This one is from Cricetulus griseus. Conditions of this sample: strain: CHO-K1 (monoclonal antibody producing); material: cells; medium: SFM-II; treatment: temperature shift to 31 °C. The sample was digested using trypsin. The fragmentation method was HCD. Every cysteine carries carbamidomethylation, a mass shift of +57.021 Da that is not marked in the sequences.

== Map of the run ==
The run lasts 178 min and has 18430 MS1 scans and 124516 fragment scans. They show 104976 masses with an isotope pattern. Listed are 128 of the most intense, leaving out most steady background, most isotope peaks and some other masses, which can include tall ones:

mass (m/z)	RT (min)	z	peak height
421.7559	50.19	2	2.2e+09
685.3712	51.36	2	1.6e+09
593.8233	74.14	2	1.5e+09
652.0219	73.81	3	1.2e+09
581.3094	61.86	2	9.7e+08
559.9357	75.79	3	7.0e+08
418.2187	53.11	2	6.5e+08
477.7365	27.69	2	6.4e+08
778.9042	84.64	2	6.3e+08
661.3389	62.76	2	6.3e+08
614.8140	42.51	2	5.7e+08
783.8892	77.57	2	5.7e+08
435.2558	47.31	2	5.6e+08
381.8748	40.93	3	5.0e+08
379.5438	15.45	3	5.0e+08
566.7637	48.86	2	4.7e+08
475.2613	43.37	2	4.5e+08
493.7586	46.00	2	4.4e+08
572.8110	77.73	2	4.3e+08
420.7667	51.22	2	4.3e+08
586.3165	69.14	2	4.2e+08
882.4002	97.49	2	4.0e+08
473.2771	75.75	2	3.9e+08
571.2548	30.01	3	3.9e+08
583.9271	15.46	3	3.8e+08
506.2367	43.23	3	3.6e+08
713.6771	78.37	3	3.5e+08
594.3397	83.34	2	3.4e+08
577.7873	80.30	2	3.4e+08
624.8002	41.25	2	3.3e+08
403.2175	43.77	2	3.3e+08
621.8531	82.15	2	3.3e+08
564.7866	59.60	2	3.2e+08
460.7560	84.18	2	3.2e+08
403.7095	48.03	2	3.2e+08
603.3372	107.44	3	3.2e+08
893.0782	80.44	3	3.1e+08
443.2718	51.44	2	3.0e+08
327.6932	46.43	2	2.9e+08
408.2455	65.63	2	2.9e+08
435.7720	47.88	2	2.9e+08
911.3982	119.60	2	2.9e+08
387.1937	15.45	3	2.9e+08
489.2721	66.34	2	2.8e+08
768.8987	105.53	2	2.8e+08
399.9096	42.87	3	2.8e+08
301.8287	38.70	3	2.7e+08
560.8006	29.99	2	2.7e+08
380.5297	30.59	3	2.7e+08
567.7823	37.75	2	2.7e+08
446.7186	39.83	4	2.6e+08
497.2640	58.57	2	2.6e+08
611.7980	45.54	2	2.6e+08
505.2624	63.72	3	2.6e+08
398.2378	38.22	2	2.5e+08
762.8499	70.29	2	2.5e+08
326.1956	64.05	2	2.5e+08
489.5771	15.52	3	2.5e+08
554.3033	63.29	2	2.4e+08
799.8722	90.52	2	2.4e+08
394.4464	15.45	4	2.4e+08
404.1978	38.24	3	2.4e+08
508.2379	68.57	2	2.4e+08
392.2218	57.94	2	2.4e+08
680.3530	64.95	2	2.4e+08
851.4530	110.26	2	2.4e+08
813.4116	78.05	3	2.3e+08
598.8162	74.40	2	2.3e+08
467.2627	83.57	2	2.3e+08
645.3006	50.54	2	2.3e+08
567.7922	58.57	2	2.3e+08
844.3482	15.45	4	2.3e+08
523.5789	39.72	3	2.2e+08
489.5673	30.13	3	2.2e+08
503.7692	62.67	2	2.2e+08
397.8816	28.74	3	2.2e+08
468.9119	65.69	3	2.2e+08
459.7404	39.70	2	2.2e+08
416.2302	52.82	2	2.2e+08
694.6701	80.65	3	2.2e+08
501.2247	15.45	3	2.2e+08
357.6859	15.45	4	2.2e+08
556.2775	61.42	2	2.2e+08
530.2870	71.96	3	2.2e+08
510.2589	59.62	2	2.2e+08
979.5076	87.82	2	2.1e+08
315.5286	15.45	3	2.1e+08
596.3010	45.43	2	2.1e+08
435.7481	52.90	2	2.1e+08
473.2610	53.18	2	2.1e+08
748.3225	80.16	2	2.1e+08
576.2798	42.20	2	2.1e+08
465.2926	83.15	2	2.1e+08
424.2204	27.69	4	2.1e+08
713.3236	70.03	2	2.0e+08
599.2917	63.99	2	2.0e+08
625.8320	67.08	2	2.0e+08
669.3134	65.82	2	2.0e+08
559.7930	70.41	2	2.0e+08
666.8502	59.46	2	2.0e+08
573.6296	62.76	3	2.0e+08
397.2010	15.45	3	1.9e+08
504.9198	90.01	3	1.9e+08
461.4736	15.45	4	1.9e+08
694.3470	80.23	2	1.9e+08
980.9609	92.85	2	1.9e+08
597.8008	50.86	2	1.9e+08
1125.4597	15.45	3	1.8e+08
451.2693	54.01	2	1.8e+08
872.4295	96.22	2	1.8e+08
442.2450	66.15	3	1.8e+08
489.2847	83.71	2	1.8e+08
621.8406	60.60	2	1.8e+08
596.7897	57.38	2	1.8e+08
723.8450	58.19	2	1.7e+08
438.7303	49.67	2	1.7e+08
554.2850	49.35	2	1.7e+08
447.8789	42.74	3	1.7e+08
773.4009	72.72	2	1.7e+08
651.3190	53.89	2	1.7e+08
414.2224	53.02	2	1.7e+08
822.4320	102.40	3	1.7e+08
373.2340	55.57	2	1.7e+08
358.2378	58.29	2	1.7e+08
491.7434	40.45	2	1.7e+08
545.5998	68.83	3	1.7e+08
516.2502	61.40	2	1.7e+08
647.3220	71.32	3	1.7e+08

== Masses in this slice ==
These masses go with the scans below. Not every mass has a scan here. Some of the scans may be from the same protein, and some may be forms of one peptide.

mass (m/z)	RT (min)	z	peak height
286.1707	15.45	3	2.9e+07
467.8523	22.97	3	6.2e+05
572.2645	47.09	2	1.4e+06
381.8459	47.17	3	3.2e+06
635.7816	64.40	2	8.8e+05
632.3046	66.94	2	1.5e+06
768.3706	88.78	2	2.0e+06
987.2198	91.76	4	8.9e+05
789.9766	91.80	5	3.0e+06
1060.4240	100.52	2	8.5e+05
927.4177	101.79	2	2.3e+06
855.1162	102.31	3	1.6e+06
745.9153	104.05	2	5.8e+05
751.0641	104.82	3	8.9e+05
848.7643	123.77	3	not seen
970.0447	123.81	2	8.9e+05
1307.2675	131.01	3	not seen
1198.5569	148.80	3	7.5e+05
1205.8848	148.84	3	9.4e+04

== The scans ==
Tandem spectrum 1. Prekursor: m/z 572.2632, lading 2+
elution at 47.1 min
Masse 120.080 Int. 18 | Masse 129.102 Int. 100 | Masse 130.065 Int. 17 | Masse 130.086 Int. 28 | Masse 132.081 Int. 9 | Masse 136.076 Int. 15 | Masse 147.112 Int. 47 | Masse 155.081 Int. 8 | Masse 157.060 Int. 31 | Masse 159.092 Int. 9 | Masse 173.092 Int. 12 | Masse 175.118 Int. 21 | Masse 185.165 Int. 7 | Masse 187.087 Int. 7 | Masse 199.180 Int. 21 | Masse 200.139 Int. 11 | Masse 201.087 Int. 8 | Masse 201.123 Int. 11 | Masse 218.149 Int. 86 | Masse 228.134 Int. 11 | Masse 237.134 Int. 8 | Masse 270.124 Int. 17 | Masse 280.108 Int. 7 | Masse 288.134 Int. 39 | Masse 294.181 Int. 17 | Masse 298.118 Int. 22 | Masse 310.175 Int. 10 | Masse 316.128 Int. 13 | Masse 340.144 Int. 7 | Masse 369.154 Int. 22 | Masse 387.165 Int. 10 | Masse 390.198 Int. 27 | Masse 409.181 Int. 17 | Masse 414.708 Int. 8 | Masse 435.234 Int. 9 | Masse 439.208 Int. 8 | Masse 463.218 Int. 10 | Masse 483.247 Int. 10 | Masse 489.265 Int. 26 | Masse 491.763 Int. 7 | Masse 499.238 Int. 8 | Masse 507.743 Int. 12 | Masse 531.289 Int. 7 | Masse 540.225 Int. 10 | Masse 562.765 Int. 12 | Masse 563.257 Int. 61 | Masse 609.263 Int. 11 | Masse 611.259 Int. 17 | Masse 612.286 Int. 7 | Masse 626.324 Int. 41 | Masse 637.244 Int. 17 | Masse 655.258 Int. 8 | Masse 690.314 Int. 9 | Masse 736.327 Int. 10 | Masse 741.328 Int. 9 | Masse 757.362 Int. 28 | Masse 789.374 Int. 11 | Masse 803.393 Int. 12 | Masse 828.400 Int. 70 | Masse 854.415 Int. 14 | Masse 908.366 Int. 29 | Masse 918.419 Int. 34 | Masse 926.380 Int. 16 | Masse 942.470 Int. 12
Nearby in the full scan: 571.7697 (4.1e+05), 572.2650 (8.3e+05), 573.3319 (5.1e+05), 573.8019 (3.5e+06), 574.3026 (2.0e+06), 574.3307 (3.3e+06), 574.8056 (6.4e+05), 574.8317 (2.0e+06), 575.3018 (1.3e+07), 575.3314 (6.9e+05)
Match: EWAMHVGDAK [0.99]
Protein: Catechol O-methyltransferase (Comt, G3HEP7)
Marked peaks: 129.102 y1-H2O; 218.149 y2; 828.400 y8; 563.257 p-H2O++; 147.112 y1; 626.324 y6; 288.134 a2; 908.366 b8-H2O; 130.086 y1-NH3; 757.362 y7; 390.198 y4; 489.265 y5; 298.118 b2-H2O; 369.154 b3-H2O; 409.181 int. HVGD; 926.380 b8; 316.128 b2; 507.743 y9++; 200.139 y2-H2O; 201.123 y2-NH3; 387.165 b3; 736.327 b6-H2O; 159.092 imm(W); 237.134 int. HV; 655.258 b5; 439.208 int. AMHV; 414.708 y8++; 340.144 int. AMH

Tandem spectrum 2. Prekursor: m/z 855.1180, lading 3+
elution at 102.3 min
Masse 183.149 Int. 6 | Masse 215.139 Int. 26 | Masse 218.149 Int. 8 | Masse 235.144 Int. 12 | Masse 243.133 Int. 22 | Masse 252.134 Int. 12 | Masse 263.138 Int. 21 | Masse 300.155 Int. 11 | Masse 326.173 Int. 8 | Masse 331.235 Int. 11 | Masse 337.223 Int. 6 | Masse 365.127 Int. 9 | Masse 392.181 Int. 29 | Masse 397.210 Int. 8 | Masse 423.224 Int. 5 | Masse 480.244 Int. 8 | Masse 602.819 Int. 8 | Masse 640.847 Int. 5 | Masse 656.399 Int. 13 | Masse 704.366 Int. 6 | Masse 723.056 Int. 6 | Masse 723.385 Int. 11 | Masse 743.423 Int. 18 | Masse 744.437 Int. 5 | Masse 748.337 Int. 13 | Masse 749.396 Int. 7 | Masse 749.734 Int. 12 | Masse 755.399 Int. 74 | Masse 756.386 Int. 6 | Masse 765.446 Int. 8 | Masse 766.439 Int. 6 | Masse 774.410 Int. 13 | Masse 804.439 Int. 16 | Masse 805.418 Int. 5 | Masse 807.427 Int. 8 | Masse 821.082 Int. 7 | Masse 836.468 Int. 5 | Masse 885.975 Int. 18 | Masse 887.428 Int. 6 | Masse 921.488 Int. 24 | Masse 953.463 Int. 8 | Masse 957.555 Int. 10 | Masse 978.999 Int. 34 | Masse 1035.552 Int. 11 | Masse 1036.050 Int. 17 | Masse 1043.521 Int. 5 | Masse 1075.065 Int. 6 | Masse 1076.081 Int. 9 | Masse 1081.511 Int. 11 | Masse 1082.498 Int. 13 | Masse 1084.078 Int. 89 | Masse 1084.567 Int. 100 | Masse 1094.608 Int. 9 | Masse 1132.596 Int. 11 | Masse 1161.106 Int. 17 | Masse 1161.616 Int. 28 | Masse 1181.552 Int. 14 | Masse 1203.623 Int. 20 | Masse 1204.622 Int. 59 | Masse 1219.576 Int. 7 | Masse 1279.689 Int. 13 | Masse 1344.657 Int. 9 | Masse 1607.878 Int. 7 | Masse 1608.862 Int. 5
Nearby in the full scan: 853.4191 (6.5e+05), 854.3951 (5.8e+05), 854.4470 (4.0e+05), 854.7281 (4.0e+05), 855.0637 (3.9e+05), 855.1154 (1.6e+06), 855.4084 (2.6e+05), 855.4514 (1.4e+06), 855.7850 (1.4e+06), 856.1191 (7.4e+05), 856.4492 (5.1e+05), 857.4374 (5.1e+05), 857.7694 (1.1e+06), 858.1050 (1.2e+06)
Match: LEGPPLDAYSIQGQHTISPLDLAK [0.99]
Protein: Poly(rC)-binding protein 1 (Pcbp1, G3HXL1)
Marked peaks: 1084.078 y20++; 755.399 y21+++; 978.999 y18++; 1161.616 y22++ M+1; 215.139 a2; 921.488 y17++; 243.133 b2; 885.975 y16++; 743.423 y7; 1161.106 y22++; 1036.050 y19++ M+1; 804.439 y15++; 1279.689 y12; 656.399 y6; 774.410 y22+++; 252.134 int. GPP; 1132.596 y21++; 300.155 b3; 1035.552 y19++; 331.235 y3; 957.555 y9; 1094.608 y10; 397.210 b4; 218.149 y2; 1607.878 y15; 1075.065 y20-H2O++; 704.366 b7-H2O; 1043.521 b10; 423.224 int. PPLD

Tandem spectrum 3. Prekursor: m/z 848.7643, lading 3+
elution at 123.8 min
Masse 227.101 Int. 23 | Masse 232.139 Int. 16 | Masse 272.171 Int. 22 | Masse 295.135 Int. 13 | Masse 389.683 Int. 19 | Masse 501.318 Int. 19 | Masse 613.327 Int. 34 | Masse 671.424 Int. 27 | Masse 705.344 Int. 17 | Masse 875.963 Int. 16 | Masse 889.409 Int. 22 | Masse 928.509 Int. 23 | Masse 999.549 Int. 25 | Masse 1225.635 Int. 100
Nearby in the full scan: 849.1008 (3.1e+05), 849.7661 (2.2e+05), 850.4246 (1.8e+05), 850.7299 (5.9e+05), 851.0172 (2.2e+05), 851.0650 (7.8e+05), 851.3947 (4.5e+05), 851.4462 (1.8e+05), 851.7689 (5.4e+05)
Match: QFGMAPSIGPVSFPEAQEGLVGIGR [0.90]
Protein: Mitochondrial inner membrane m-AAA protease component paraplegin (Spg7, G3GRR9)
Marked peaks: 1225.635 y12; 613.327 y12++; 671.424 y7; 999.549 y10; 227.101 int. PE; 928.509 y9; 889.409 b9; 501.318 y5; 232.139 y2

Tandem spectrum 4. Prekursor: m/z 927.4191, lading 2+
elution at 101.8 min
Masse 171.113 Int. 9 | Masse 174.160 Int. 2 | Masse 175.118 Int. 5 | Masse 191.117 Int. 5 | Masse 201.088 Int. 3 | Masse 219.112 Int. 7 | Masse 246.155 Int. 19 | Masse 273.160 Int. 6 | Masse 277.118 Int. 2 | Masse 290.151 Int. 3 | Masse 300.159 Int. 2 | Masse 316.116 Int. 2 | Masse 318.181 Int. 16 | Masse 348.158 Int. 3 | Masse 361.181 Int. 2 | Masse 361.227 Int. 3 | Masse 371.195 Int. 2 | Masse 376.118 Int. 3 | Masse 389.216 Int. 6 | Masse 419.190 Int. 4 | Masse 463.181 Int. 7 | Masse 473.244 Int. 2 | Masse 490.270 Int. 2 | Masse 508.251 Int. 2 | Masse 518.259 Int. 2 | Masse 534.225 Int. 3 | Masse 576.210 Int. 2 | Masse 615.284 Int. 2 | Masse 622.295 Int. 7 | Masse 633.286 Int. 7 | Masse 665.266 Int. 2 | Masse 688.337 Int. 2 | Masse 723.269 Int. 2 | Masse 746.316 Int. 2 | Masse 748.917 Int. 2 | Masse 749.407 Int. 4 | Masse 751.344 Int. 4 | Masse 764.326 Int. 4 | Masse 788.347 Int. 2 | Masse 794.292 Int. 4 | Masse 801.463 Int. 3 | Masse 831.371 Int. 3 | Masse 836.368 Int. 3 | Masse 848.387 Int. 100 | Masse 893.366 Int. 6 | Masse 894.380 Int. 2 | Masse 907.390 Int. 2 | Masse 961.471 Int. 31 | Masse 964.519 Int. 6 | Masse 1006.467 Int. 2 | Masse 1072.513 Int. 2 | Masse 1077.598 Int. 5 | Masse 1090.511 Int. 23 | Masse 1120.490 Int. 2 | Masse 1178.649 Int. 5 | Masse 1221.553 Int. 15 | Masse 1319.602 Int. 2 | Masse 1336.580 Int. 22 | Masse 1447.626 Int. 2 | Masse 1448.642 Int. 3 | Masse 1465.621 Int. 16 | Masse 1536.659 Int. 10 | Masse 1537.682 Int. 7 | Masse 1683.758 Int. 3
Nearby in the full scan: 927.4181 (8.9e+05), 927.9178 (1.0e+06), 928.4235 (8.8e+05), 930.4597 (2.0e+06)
Match: VAFAEDMELPENFDAR [0.99]
Protein: Cathepsin B (Ctsb, G3H0L9)
Marked peaks: 848.387 y7; 961.471 y8; 1090.511 y9; 1336.580 y11; 246.155 y2; 318.181 b3; 1465.621 y12; 1221.553 y10; 1536.659 y13; 171.113 b2; 622.295 y5; 463.181 int. FAED; 219.112 int. AF; 633.286 b6; 893.366 b8; 389.216 b4; 191.117 int. AF-CO; 175.118 y1; 764.326 b7; 419.190 int. AFAE; 290.151 int. AFA; 201.088 int. AE; 376.118 int. EDM; 1072.513 y9-H2O; 518.259 b5; 361.181 y3; 746.316 b7-H2O; 508.251 y4

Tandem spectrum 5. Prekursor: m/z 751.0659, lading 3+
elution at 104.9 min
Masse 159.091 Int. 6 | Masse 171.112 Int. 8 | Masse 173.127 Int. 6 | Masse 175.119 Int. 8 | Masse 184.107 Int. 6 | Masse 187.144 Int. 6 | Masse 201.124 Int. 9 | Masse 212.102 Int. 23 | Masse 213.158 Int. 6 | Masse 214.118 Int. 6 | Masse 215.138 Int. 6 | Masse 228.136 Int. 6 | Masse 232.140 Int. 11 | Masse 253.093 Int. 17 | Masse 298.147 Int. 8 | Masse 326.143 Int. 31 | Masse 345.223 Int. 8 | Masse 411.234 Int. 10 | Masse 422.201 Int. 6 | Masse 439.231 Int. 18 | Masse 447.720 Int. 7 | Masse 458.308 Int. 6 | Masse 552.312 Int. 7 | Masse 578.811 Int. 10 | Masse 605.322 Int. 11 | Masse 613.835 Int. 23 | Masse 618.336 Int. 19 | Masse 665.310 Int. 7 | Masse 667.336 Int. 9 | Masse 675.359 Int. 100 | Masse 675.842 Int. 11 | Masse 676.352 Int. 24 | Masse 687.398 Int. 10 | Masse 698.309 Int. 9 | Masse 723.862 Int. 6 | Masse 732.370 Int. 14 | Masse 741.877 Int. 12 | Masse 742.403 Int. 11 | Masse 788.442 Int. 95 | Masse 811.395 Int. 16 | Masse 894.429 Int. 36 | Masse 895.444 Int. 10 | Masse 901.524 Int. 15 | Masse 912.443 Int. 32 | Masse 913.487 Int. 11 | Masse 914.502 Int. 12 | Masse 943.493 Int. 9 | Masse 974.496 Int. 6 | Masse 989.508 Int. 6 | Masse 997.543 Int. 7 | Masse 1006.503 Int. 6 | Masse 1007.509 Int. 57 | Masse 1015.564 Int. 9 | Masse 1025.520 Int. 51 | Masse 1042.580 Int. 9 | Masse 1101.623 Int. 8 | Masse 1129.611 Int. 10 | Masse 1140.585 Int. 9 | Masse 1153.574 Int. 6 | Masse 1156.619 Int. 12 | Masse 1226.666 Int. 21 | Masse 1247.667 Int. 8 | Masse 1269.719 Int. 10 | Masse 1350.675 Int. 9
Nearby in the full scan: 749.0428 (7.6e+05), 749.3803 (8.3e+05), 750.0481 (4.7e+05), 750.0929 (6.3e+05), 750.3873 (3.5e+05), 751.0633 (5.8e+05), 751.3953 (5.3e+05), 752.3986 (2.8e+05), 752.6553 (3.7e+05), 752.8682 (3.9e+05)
Match: TQTTHELTIPNNLIGCIIGR [0.99]
Protein: Poly(rC)-binding protein 1 (Pcbp1, G3HXL1)
Marked peaks: 675.359 y6; 788.442 y7; 1007.509 b9-H2O; 1025.520 b9; 894.429 b8-H2O; 912.443 b8; 326.143 int. PNN; 212.102 b2-H2O; 613.835 y11++; 1226.666 y11; 618.336 y5; 439.231 int. IPNN; 811.395 b7; 901.524 y8; 732.370 b13++; 232.140 y2; 675.842 b12++; 605.322 y11-NH3++; 1129.611 y10; 1015.564 y9; 1350.675 b12; 698.309 b6; 345.223 y3; 175.119 y1; 171.112 int. IG; 447.720 b8-H2O++; 552.312 int. PNNLI; 187.144 int. LT-CO; 458.308 y4; 723.862 b13-NH3++; 215.138 int. LT

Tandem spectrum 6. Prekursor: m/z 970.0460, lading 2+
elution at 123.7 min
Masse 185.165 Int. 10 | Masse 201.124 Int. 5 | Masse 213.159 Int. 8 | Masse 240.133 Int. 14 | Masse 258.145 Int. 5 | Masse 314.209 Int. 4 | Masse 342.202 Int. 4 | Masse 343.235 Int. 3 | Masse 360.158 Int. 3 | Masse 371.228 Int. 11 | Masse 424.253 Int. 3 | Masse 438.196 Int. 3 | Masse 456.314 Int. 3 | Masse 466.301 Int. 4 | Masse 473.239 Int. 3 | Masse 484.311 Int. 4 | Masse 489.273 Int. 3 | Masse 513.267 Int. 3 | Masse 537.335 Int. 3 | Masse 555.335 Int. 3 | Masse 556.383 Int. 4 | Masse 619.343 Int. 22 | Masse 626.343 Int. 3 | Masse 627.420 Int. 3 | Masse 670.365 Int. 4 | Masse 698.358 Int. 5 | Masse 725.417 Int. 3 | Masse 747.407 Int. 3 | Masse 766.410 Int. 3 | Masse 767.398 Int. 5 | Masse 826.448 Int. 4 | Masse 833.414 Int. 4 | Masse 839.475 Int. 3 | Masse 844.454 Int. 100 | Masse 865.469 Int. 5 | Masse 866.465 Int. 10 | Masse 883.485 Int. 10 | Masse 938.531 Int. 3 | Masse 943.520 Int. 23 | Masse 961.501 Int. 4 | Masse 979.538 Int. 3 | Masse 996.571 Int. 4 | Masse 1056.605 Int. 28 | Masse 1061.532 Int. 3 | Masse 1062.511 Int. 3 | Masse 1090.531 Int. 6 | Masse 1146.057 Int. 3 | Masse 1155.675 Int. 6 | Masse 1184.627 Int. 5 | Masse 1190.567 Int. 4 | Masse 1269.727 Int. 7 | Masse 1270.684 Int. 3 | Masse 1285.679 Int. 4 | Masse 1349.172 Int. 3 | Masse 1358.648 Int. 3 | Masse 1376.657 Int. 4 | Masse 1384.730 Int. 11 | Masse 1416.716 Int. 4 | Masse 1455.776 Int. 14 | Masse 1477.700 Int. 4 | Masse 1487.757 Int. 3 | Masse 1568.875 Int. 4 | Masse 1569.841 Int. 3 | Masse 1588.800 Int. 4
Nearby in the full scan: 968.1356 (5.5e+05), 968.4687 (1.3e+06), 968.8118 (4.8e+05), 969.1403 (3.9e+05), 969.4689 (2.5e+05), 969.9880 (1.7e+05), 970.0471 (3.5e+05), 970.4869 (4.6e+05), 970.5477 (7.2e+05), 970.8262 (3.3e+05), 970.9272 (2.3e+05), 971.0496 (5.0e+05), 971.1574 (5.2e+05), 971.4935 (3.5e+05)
Match: GTVLLADNVIVPGAPDFLK [0.99]
Protein: Catechol O-methyltransferase (Comt, G3HEP7)
Marked peaks: 844.454 y8; 1056.605 y10; 943.520 y9; 619.343 y5; 1455.776 y14; 240.133 b3-H2O; 371.228 b4; 1384.730 y13; 883.485 b9; 866.465 b9-NH3; 1269.727 y12; 1155.675 y11; 201.124 int. TV; 865.469 b9-H2O; 258.145 b3; 767.398 b8-NH3; 314.209 int. TVL; 826.448 y8-H2O; 996.571 b10; 466.301 b5-H2O; 1568.875 y15; 484.311 b5; 343.235 a4; 537.335 b6-H2O; 747.407 y7; 438.196 int. PGAPD; 456.314 a5; 473.239 int. PDFL; 979.538 b10-NH3; 766.410 b8-H2O
Another precursor seems to contribute: IVEFLQSFDEITAMTGDGVNDAPALKK/3 at m/z 970.49, with 213.159 b2; 342.202 b3; 556.383 y5; 627.420 y6; 1184.627 y12; 1285.679 y13; 1416.716 y14; 1487.757 y15; 1588.800 y16

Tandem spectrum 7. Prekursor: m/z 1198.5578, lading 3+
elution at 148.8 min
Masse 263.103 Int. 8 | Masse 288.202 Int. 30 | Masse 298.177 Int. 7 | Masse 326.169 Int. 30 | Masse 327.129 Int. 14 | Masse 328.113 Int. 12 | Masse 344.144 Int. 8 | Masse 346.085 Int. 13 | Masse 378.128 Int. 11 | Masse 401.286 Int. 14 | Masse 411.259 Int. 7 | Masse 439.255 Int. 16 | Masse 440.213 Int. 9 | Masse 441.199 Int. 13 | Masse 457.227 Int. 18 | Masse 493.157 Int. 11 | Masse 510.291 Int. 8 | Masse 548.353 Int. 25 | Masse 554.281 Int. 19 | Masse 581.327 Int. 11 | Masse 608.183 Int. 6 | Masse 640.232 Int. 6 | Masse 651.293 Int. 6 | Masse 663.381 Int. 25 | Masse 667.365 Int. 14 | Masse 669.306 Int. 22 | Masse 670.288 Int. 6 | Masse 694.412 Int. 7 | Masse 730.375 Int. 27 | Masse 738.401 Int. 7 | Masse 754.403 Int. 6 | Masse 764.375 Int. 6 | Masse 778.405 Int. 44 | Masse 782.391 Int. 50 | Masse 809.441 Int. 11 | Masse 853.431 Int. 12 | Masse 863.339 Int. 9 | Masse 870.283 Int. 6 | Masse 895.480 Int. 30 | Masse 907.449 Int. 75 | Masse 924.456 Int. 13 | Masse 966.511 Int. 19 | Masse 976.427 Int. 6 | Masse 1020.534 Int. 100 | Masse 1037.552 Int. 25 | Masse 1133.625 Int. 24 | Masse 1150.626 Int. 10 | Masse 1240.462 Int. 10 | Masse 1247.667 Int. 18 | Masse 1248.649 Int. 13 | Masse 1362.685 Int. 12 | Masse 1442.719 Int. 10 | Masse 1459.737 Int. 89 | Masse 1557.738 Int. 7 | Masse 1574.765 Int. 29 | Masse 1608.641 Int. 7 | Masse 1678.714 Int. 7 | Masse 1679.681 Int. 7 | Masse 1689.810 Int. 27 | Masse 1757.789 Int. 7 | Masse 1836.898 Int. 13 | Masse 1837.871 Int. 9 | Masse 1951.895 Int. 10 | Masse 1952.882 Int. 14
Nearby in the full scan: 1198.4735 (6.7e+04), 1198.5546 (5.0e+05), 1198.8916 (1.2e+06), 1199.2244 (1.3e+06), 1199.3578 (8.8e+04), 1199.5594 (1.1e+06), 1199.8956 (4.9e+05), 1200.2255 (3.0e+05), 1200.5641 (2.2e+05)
Match: LDLDPDIIAALDDDFDFDDPDNLLEDDFILR [0.99]
Protein: Protein LTV1 homolog (Ltv1, A0A9J7FHW2)
Marked peaks: 1020.534 y8; 1459.737 y12; 907.449 y7; 782.391 b7; 778.405 y6; 326.169 int. LDP; 895.480 b8; 288.202 y2; 1574.765 y13; 730.375 y12++; 548.353 y4; 663.381 y5; 1037.552 b10; 1133.625 y9; 669.306 b6; 966.511 b9; 554.281 b5; 1247.667 y10; 457.227 b4; 439.255 int. PDII; 401.286 y3; 1952.882 y16 M+1; 327.129 int. PDN; 346.085 int. DDD; 441.199 int. DLDP; 1362.685 y11; 328.113 int. DPD; 581.327 int. PDIIAA; 493.157 int. DDDF; 378.128 int. DDF; 1442.719 y12-NH3; 1951.895 y16; 1150.626 b11; 440.213 int. PDNL; 510.291 int. PDIIA; 344.144 int. DLD; 263.103 int. DF; 1557.738 y13-NH3; 1757.789 b16; 764.375 b7-H2O; 651.293 b6-H2O

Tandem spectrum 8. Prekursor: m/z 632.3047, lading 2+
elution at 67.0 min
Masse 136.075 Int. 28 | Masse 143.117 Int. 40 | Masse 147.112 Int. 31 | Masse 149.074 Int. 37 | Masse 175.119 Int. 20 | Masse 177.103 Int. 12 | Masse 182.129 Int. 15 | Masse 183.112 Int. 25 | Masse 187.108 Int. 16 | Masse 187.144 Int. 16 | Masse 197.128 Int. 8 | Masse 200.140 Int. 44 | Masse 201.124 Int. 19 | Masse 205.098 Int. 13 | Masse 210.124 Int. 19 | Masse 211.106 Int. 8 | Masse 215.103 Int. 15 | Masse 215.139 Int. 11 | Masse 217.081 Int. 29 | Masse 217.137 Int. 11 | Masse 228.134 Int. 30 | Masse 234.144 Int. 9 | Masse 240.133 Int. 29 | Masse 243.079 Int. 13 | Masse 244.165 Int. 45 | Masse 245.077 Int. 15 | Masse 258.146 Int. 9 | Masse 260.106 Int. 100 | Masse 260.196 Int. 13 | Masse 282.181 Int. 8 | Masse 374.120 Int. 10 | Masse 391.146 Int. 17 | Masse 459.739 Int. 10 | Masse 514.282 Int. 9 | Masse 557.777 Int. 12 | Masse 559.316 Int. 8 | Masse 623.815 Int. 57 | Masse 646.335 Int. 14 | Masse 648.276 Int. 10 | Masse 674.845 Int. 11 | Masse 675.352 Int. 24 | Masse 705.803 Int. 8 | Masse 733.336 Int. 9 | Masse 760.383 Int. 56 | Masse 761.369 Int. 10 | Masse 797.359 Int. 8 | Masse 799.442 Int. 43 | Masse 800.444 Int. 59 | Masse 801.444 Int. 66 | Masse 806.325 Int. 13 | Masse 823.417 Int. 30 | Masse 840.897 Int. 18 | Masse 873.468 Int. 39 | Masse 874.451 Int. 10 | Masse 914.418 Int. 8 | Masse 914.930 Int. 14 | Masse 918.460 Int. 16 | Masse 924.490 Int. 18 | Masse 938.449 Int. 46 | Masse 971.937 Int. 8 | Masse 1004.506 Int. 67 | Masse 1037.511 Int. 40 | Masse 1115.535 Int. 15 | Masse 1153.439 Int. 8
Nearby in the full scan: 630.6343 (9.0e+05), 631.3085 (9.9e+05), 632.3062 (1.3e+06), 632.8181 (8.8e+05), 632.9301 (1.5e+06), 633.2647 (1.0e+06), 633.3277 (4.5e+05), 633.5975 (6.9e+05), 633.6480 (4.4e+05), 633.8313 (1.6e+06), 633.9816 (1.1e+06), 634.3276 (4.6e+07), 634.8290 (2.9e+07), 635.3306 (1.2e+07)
Match: MQMINSSDLPK [0.99]
Protein: Protein LTV1 homolog (Ltv1, A0A9J7FHW2)
Marked peaks: 260.106 b2; 1004.506 y9; 760.383 y7; 244.165 y2; 873.468 y8; 147.112 y1; 391.146 b3; 1115.535 y10-NH3; 646.335 y6; 243.079 b2-NH3; 557.777 y10-H2O++; 374.120 b3-NH3

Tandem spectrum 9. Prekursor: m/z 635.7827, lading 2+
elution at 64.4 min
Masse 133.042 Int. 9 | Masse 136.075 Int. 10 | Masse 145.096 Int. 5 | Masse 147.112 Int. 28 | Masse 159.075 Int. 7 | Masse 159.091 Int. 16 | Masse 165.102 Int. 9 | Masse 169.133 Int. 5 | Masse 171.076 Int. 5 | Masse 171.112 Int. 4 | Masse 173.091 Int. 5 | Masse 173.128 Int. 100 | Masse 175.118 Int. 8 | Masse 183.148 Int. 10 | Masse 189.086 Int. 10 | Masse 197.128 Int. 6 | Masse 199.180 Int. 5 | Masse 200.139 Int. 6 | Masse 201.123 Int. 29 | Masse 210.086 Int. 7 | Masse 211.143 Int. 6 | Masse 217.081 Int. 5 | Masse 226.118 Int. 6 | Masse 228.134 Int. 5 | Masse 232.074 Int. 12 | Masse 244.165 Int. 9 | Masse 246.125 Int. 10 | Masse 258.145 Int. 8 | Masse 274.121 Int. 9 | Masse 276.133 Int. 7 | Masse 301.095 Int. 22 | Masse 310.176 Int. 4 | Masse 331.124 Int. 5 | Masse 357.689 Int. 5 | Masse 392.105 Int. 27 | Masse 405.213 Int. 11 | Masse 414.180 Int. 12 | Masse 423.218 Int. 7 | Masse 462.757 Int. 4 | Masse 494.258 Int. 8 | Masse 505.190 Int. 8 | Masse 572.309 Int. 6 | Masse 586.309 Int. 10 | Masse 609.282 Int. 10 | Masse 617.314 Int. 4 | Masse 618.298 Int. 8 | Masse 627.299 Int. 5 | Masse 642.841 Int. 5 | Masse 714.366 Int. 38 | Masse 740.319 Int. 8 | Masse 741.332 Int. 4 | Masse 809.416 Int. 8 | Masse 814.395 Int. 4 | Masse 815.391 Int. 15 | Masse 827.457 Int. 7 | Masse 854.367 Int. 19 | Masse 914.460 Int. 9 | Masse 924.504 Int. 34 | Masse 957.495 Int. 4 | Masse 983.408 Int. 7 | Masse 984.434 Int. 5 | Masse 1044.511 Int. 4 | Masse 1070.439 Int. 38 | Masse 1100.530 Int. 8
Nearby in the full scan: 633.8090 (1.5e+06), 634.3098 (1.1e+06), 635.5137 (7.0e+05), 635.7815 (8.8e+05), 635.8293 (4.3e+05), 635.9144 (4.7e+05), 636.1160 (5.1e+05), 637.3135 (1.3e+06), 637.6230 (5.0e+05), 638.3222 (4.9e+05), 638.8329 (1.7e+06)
Match: SLSENMDAFEK [0.99]
Protein: Prolyl endopeptidase (Prepl, G3GV53)
Marked peaks: 173.128 a2; 1070.439 y9; 201.123 b2; 147.112 y1; 854.367 y7; 405.213 y3-H2O; 609.282 y5; 258.145 y2-H2O; 740.319 y6; 494.258 y4; 983.408 y8; 423.218 y3; 331.124 int. SEN

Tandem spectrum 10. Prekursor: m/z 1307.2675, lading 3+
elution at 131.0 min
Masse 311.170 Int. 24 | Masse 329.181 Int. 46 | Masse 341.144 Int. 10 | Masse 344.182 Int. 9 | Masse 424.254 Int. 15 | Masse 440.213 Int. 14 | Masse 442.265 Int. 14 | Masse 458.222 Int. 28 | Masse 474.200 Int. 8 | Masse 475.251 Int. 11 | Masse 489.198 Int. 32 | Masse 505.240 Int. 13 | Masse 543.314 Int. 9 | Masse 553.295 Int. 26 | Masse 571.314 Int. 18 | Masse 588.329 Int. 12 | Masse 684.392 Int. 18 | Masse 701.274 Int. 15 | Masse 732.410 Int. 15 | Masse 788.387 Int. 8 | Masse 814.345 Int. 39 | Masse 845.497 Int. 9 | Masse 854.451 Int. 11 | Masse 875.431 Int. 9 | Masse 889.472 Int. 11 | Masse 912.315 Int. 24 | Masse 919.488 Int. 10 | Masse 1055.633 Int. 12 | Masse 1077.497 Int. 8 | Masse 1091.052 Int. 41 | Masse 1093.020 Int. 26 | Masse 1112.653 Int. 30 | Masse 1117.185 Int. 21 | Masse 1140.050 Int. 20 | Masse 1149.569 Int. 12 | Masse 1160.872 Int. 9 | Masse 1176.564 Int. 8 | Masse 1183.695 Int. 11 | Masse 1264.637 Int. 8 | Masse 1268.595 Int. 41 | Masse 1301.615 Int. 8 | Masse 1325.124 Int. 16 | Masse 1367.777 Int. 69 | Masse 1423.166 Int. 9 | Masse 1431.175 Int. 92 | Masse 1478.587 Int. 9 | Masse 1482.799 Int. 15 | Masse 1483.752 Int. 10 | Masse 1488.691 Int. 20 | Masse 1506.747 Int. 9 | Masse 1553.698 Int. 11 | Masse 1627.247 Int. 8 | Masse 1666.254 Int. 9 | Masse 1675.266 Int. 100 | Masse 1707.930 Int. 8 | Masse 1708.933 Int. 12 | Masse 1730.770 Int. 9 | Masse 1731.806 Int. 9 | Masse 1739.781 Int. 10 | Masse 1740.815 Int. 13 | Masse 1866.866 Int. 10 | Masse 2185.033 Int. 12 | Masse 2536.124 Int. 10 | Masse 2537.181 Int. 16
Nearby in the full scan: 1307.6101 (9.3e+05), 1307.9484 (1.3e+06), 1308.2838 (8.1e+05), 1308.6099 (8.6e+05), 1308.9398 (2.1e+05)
Match: LNTLEPFEDPDLPTNELDESEKEDMVTMVLQEAK [0.90]
Protein: Protein LTV1 homolog (Ltv1, A0A9J7FHW2)
Marked peaks: 1675.266 y29++; 1431.175 y25++; 329.181 b3; 1268.595 y22++; 489.198 int. PFED; 458.222 y4-NH3; 553.295 b5-H2O; 311.170 b3-H2O; 1488.691 y26++; 571.314 b5; 1325.124 y23++; 424.254 b4-H2O; 701.274 int. PFEDPD; 442.265 b4; 588.329 y5; 475.251 y4; 1739.781 y30++; 919.488 y8; 1866.866 y16; 1730.770 y30-H2O++; 543.314 a5; 1666.254 y29-H2O++; 344.182 int. TLE; 1264.637 y11; 1301.615 p-NH3+++

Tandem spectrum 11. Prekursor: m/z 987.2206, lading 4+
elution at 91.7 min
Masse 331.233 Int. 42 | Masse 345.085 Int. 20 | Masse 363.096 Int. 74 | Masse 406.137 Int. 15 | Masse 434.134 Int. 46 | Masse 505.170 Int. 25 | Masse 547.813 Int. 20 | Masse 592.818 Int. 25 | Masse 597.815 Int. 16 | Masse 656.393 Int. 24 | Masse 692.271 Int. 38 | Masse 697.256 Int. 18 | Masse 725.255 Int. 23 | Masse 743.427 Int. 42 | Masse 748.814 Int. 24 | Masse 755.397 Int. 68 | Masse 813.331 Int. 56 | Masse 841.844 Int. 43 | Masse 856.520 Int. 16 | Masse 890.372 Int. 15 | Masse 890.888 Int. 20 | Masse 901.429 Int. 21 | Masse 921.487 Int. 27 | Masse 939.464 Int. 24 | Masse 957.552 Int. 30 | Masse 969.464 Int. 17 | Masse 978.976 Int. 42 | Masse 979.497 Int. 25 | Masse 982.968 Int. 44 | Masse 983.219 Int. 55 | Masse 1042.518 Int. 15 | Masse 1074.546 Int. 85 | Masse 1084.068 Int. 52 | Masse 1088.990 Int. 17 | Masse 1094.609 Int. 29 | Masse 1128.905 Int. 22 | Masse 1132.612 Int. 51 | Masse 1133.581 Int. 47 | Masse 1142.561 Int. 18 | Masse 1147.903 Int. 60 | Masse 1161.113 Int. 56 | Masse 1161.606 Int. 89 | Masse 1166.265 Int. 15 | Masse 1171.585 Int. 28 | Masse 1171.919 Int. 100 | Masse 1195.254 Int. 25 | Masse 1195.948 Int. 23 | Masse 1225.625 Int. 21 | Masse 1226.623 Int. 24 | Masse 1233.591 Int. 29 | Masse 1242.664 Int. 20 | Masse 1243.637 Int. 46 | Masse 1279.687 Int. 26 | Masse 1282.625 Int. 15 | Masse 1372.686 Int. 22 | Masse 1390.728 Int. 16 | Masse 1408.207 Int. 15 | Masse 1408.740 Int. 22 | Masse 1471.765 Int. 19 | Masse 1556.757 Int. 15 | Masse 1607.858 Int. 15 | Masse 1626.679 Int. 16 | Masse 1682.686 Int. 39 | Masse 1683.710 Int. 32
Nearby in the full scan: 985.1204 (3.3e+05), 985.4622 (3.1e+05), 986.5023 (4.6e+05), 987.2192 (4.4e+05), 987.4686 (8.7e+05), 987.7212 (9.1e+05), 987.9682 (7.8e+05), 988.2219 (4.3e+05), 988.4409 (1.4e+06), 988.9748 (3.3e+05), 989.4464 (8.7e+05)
Relative to scan 2, the neutral mass is about 1382.52 Da heavier. The peaks in common include scan 2's y10, y12, y15, y17++, y20++, y21++, y21+++ and y22++. Moved by the same mass: that scan's b3 to 1682.686 (b16 here).
Match: CSDAAGYPHATHDLEGPPLDAYSIQGQHTISPLDLAK [0.99]
Protein: Poly(rC)-binding protein 1 (Pcbp1, G3HXL1)
Marked peaks: 1171.919 y33+++ M+1; 1161.606 y22++ M+1; 1074.546 y30+++; 363.096 b3; 755.397 y21+++; 1147.903 y32+++; 1161.113 y22++; 813.331 b15++; 983.219 p-NH3++++ M+1; 1084.068 y20++; 1132.612 y21++; 434.134 b4; 982.968 p-NH3++++; 841.844 b16++; 331.233 y3; 743.427 y7; 1682.686 b16; 692.271 b13++; 957.552 y9; 1233.591 y35+++; 1094.609 y10; 1171.585 y33+++; 921.487 y17++; 1279.687 y12; 505.170 b5; 1195.254 y34+++; 656.393 y6; 748.814 b14++; 725.255 b7; 1128.905 y31+++; 1225.625 y23++; 345.085 b3-H2O; 547.813 y10++; 697.256 a7; 856.520 y8; 1390.728 y13-NH3; 1607.858 y15; 406.137 a4; 890.372 b17++; 1408.207 y26++

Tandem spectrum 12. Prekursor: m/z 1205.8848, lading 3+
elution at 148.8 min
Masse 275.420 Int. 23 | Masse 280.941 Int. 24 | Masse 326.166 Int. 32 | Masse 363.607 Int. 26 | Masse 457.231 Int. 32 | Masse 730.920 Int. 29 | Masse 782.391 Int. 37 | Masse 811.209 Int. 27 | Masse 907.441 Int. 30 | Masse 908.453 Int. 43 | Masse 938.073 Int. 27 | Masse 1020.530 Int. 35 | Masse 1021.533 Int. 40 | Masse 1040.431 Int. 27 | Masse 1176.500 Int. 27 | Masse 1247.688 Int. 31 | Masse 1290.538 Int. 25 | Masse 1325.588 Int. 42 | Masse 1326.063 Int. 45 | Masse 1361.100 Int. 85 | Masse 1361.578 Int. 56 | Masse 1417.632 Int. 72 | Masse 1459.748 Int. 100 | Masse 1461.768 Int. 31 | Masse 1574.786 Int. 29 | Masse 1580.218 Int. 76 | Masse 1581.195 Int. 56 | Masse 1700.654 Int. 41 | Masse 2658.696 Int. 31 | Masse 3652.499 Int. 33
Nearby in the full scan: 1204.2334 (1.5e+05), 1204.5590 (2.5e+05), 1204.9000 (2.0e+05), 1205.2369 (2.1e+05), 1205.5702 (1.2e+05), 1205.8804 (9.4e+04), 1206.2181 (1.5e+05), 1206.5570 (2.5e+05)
Match: LDLDPDIIAALDDDFDFDDPDNLLEDDFILR plus a sodium ion in place of a proton (+21.982 Da), site not determined [0.40]
Protein: Protein LTV1 homolog (Ltv1, A0A9J7FHW2), if the peptide is right
Marked peaks: 1459.748 y12; 1361.100 y23++; 1580.218 y27++; 1417.632 y24++; 1325.588 y22++; 1021.533 y8 M+1; 782.391 b7; 1020.530 y8; 457.231 b4; 907.441 y7; 1574.786 y13

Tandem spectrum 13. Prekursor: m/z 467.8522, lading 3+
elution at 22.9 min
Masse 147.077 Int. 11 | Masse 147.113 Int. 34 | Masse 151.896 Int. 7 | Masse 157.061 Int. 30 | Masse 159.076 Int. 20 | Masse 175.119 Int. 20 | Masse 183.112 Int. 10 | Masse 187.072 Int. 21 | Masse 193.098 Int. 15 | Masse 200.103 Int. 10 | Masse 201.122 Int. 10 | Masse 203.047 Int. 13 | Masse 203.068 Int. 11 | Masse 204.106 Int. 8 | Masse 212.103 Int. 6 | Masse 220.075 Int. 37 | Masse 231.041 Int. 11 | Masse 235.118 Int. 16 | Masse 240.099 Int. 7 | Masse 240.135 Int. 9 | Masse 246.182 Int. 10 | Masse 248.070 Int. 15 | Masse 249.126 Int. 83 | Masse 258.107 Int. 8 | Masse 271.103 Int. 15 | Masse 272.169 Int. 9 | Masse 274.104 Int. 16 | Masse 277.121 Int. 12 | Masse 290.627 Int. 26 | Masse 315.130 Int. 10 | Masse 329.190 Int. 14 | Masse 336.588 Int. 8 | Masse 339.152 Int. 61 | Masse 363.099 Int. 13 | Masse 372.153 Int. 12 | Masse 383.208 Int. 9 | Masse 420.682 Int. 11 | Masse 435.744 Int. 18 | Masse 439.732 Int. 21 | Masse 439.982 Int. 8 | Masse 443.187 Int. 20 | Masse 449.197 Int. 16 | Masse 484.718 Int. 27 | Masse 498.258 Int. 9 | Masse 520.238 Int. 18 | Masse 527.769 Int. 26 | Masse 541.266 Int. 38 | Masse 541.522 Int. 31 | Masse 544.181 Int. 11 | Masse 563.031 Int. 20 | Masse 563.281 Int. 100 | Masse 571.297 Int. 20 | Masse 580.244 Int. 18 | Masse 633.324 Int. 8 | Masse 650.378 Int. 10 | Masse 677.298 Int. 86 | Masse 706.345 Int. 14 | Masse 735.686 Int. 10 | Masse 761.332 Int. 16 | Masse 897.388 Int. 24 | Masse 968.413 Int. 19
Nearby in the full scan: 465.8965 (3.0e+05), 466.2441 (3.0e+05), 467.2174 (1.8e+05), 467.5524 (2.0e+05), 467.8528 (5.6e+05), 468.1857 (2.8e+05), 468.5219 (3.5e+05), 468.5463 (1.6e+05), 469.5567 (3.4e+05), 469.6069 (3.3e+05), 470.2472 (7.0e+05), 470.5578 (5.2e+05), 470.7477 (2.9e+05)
Match: CSDAAGYPHATHD [0.99]
Protein: Poly(rC)-binding protein 1 (Pcbp1, G3HXL1)
Marked peaks: 677.298 y6; 339.152 y6++; 220.075 a2; 484.718 y9++; 290.627 y5++; 897.388 y8; 443.187 y4; 968.413 y9; 520.238 y10++; 580.244 y5; 449.197 y8++; 274.104 int. SDA; 248.070 b2; 271.103 y2; 363.099 b3; 372.153 y3; 544.181 b6-H2O; 420.682 y7++; 200.103 int. AAG; 315.130 int. DAAG; 258.107 int. DAA

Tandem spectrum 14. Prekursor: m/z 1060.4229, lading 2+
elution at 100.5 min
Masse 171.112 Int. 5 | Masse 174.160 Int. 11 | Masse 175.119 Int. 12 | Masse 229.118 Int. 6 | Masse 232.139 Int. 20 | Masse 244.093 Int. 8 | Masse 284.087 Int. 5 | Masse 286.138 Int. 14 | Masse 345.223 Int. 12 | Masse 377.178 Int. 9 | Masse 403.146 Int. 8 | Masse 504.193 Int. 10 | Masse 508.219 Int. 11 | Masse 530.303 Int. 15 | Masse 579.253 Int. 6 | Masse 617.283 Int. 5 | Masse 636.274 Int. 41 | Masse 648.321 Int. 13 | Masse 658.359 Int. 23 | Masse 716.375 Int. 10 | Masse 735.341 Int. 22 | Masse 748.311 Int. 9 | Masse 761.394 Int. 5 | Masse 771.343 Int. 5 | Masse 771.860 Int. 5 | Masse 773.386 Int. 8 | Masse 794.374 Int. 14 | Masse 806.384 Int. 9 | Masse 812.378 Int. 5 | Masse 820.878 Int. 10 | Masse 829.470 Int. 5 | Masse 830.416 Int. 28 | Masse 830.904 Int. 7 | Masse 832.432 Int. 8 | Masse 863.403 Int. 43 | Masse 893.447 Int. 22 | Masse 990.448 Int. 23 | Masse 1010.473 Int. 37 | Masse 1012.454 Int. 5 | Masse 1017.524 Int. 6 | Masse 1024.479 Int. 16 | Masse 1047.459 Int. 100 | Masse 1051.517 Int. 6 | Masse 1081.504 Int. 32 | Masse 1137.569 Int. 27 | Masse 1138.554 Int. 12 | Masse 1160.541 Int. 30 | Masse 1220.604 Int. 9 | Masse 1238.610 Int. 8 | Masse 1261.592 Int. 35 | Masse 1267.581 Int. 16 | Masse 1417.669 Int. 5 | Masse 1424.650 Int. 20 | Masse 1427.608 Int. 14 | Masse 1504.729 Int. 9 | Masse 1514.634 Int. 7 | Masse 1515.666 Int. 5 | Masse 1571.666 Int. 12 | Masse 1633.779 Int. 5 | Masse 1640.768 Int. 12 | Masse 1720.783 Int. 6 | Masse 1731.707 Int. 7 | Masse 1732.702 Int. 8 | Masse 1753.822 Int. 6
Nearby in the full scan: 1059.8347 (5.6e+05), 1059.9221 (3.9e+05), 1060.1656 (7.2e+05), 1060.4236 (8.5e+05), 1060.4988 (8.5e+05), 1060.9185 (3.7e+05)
Match: DQGSCGSCWAFGAVGAMSDR with an M+1 precursor [0.99]
Protein: Cathepsin B (Ctsb, G3H0L9)
Marked peaks: 863.403 y9; 636.274 y6; 1010.473 y10; 1081.504 y11; 735.341 y7; 1267.581 y12; 1427.608 y13; 1571.666 y15; 175.119 y1; 508.219 y4; 377.178 y3; 806.384 y8; 244.093 b2; 1732.702 y16 M+1; 1514.634 y14; 1731.707 y16; 579.253 y5; 284.087 b3-NH3

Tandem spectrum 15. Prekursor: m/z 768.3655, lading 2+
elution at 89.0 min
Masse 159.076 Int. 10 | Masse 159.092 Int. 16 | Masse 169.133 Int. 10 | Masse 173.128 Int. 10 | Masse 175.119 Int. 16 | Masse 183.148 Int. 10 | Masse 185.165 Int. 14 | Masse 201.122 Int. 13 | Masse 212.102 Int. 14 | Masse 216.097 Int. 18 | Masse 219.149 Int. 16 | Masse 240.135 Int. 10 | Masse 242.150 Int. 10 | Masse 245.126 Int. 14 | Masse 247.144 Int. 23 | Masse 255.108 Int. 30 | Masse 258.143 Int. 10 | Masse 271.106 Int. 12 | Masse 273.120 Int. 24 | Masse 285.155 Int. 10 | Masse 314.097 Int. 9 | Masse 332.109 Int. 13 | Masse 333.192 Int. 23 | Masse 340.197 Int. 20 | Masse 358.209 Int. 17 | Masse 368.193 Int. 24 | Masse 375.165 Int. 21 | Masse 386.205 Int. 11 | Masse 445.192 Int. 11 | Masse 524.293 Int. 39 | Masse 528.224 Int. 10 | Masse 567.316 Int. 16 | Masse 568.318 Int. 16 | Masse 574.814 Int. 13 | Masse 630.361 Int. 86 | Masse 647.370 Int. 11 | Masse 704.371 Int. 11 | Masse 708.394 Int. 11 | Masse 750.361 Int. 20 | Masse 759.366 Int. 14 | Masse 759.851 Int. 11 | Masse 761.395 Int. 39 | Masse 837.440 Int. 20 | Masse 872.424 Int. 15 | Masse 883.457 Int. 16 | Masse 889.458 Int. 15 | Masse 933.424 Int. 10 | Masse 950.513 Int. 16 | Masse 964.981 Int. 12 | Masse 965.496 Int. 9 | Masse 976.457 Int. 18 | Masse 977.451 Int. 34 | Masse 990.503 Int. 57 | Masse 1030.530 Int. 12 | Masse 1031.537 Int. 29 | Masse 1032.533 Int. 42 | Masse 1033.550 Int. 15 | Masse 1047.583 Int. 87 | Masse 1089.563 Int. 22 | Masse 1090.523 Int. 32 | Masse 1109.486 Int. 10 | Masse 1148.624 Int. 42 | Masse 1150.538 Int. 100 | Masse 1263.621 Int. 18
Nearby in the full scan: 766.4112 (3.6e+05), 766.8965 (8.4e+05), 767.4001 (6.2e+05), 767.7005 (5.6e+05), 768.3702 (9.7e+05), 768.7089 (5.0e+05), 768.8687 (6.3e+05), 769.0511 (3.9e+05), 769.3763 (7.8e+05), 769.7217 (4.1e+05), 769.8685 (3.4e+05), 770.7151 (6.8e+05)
Match: GGGTLCTQMPSLWK [0.99]
Protein: Deoxyribonuclease-2-alpha (Dnase2, G3HCX3)
Marked peaks: 1150.538 y9; 630.361 y5; 990.503 y8; 761.395 y6; 255.108 b4-H2O; 368.193 b5-H2O; 273.120 b4; 333.192 y2; 1263.621 y10; 216.097 int. GGT; 358.209 a5; 159.092 imm(W); 889.458 y7; 872.424 y7-NH3; 759.366 p-H2O++; 245.126 a4; 386.205 b5; 759.851 p-NH3++; 528.224 b6-H2O

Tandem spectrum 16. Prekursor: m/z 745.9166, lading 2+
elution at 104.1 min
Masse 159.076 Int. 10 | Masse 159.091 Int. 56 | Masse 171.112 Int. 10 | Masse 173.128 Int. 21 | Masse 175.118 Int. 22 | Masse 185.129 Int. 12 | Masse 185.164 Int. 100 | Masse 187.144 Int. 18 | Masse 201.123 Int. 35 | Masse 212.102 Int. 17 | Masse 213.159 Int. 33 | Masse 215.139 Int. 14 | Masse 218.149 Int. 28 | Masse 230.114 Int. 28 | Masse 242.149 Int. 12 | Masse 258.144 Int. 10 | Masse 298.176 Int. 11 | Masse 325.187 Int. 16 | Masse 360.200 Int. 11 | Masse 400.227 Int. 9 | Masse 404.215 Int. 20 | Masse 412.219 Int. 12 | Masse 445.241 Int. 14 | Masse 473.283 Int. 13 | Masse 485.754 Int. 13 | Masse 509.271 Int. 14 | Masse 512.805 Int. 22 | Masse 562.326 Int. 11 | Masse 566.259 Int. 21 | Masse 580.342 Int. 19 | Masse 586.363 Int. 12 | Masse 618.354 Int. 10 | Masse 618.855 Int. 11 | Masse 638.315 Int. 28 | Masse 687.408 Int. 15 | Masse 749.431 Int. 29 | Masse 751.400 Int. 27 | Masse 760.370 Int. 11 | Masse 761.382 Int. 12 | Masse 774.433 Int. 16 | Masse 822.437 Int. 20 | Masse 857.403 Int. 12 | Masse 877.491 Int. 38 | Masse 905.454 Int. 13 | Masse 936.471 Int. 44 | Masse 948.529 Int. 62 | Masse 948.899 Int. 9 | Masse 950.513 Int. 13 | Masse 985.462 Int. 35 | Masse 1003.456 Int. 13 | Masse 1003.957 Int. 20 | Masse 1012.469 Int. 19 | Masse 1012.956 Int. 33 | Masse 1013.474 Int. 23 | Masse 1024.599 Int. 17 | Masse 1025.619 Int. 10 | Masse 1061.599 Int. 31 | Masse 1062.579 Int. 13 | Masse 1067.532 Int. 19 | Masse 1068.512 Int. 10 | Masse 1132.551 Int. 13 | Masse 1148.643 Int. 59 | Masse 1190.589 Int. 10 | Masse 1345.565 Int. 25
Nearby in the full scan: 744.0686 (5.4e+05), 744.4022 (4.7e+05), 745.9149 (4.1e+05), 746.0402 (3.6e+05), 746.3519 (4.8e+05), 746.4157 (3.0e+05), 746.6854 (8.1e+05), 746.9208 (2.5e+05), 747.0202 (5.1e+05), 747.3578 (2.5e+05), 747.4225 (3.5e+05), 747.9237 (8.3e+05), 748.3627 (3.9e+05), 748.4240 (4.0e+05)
Match: AASISLAQYLINAR [0.99]
Protein: Poly(rC)-binding protein 1 (Pcbp1, G3HXL1)
Marked peaks: 948.529 y8; 1148.643 y10; 877.491 y7; 1061.599 y9; 749.431 y6; 230.114 b3; 175.118 y1; 212.102 b3-H2O; 325.187 b4-H2O; 473.283 y4; 586.363 y5; 412.219 b5-H2O; 360.200 y3

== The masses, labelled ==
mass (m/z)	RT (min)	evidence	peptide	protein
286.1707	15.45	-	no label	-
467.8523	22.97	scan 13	CSDAAGYPHATHD	Pcbp1
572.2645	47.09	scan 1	EWAMHVGDAK	Comt
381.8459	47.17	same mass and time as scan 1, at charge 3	EWAMHVGDAK	Comt
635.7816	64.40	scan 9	SLSENMDAFEK	Prepl
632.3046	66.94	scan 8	MQMINSSDLPK	Ltv1
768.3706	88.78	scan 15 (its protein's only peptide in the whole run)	GGGTLCTQMPSLWK	Dnase2 (rests on one peptide)
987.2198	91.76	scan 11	CSDAAGYPHATHDLEGPPLDAYSIQGQHTISPLDLAK	Pcbp1
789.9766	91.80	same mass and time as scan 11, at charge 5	CSDAAGYPHATHDLEGPPLDAYSIQGQHTISPLDLAK	Pcbp1
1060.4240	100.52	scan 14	DQGSCGSCWAFGAVGAMSDR with an M+1 precursor	Ctsb
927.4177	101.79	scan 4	VAFAEDMELPENFDAR	Ctsb
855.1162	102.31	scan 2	LEGPPLDAYSIQGQHTISPLDLAK	Pcbp1
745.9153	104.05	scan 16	AASISLAQYLINAR	Pcbp1
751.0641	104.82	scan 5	TQTTHELTIPNNLIGCIIGR	Pcbp1
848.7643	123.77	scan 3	QFGMAPSIGPVSFPEAQEGLVGIGR	Spg7
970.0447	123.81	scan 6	GTVLLADNVIVPGAPDFLK	Comt
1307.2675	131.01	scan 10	LNTLEPFEDPDLPTNELDESEKEDMVTMVLQEAK	Ltv1
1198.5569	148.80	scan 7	LDLDPDIIAALDDDFDFDDPDNLLEDDFILR	Ltv1
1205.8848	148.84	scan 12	LDLDPDIIAALDDDFDFDDPDNLLEDDFILR + a sodium ion in place of a proton (+21.982 Da) (site open) (only a guess)	Ltv1, if the peptide is right

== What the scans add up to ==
- Scans 1 and 6: 2 peptides of Catechol O-methyltransferase (Comt, G3HEP7). These scans cover residues 81-90 and 207-225 of its 265 residues.
- Scans 2, 5, 11, 13 and 16: 5 peptides of Poly(rC)-binding protein 1 (Pcbp1, G3HXL1). These scans cover residues 201-237, 278-297 and 333-346 of its 356 residues.
- Scans 4 and 14: 2 peptides of Cathepsin B (Ctsb, G3H0L9). These scans cover residues 72-87 and 101-120 of its 339 residues.
- Scans 7, 8 and 10: 3 peptides of Protein LTV1 homolog (Ltv1, A0A9J7FHW2). These scans cover residues 135-165, 309-342 and 399-409 of its 471 residues. Scan 12 may belong here too.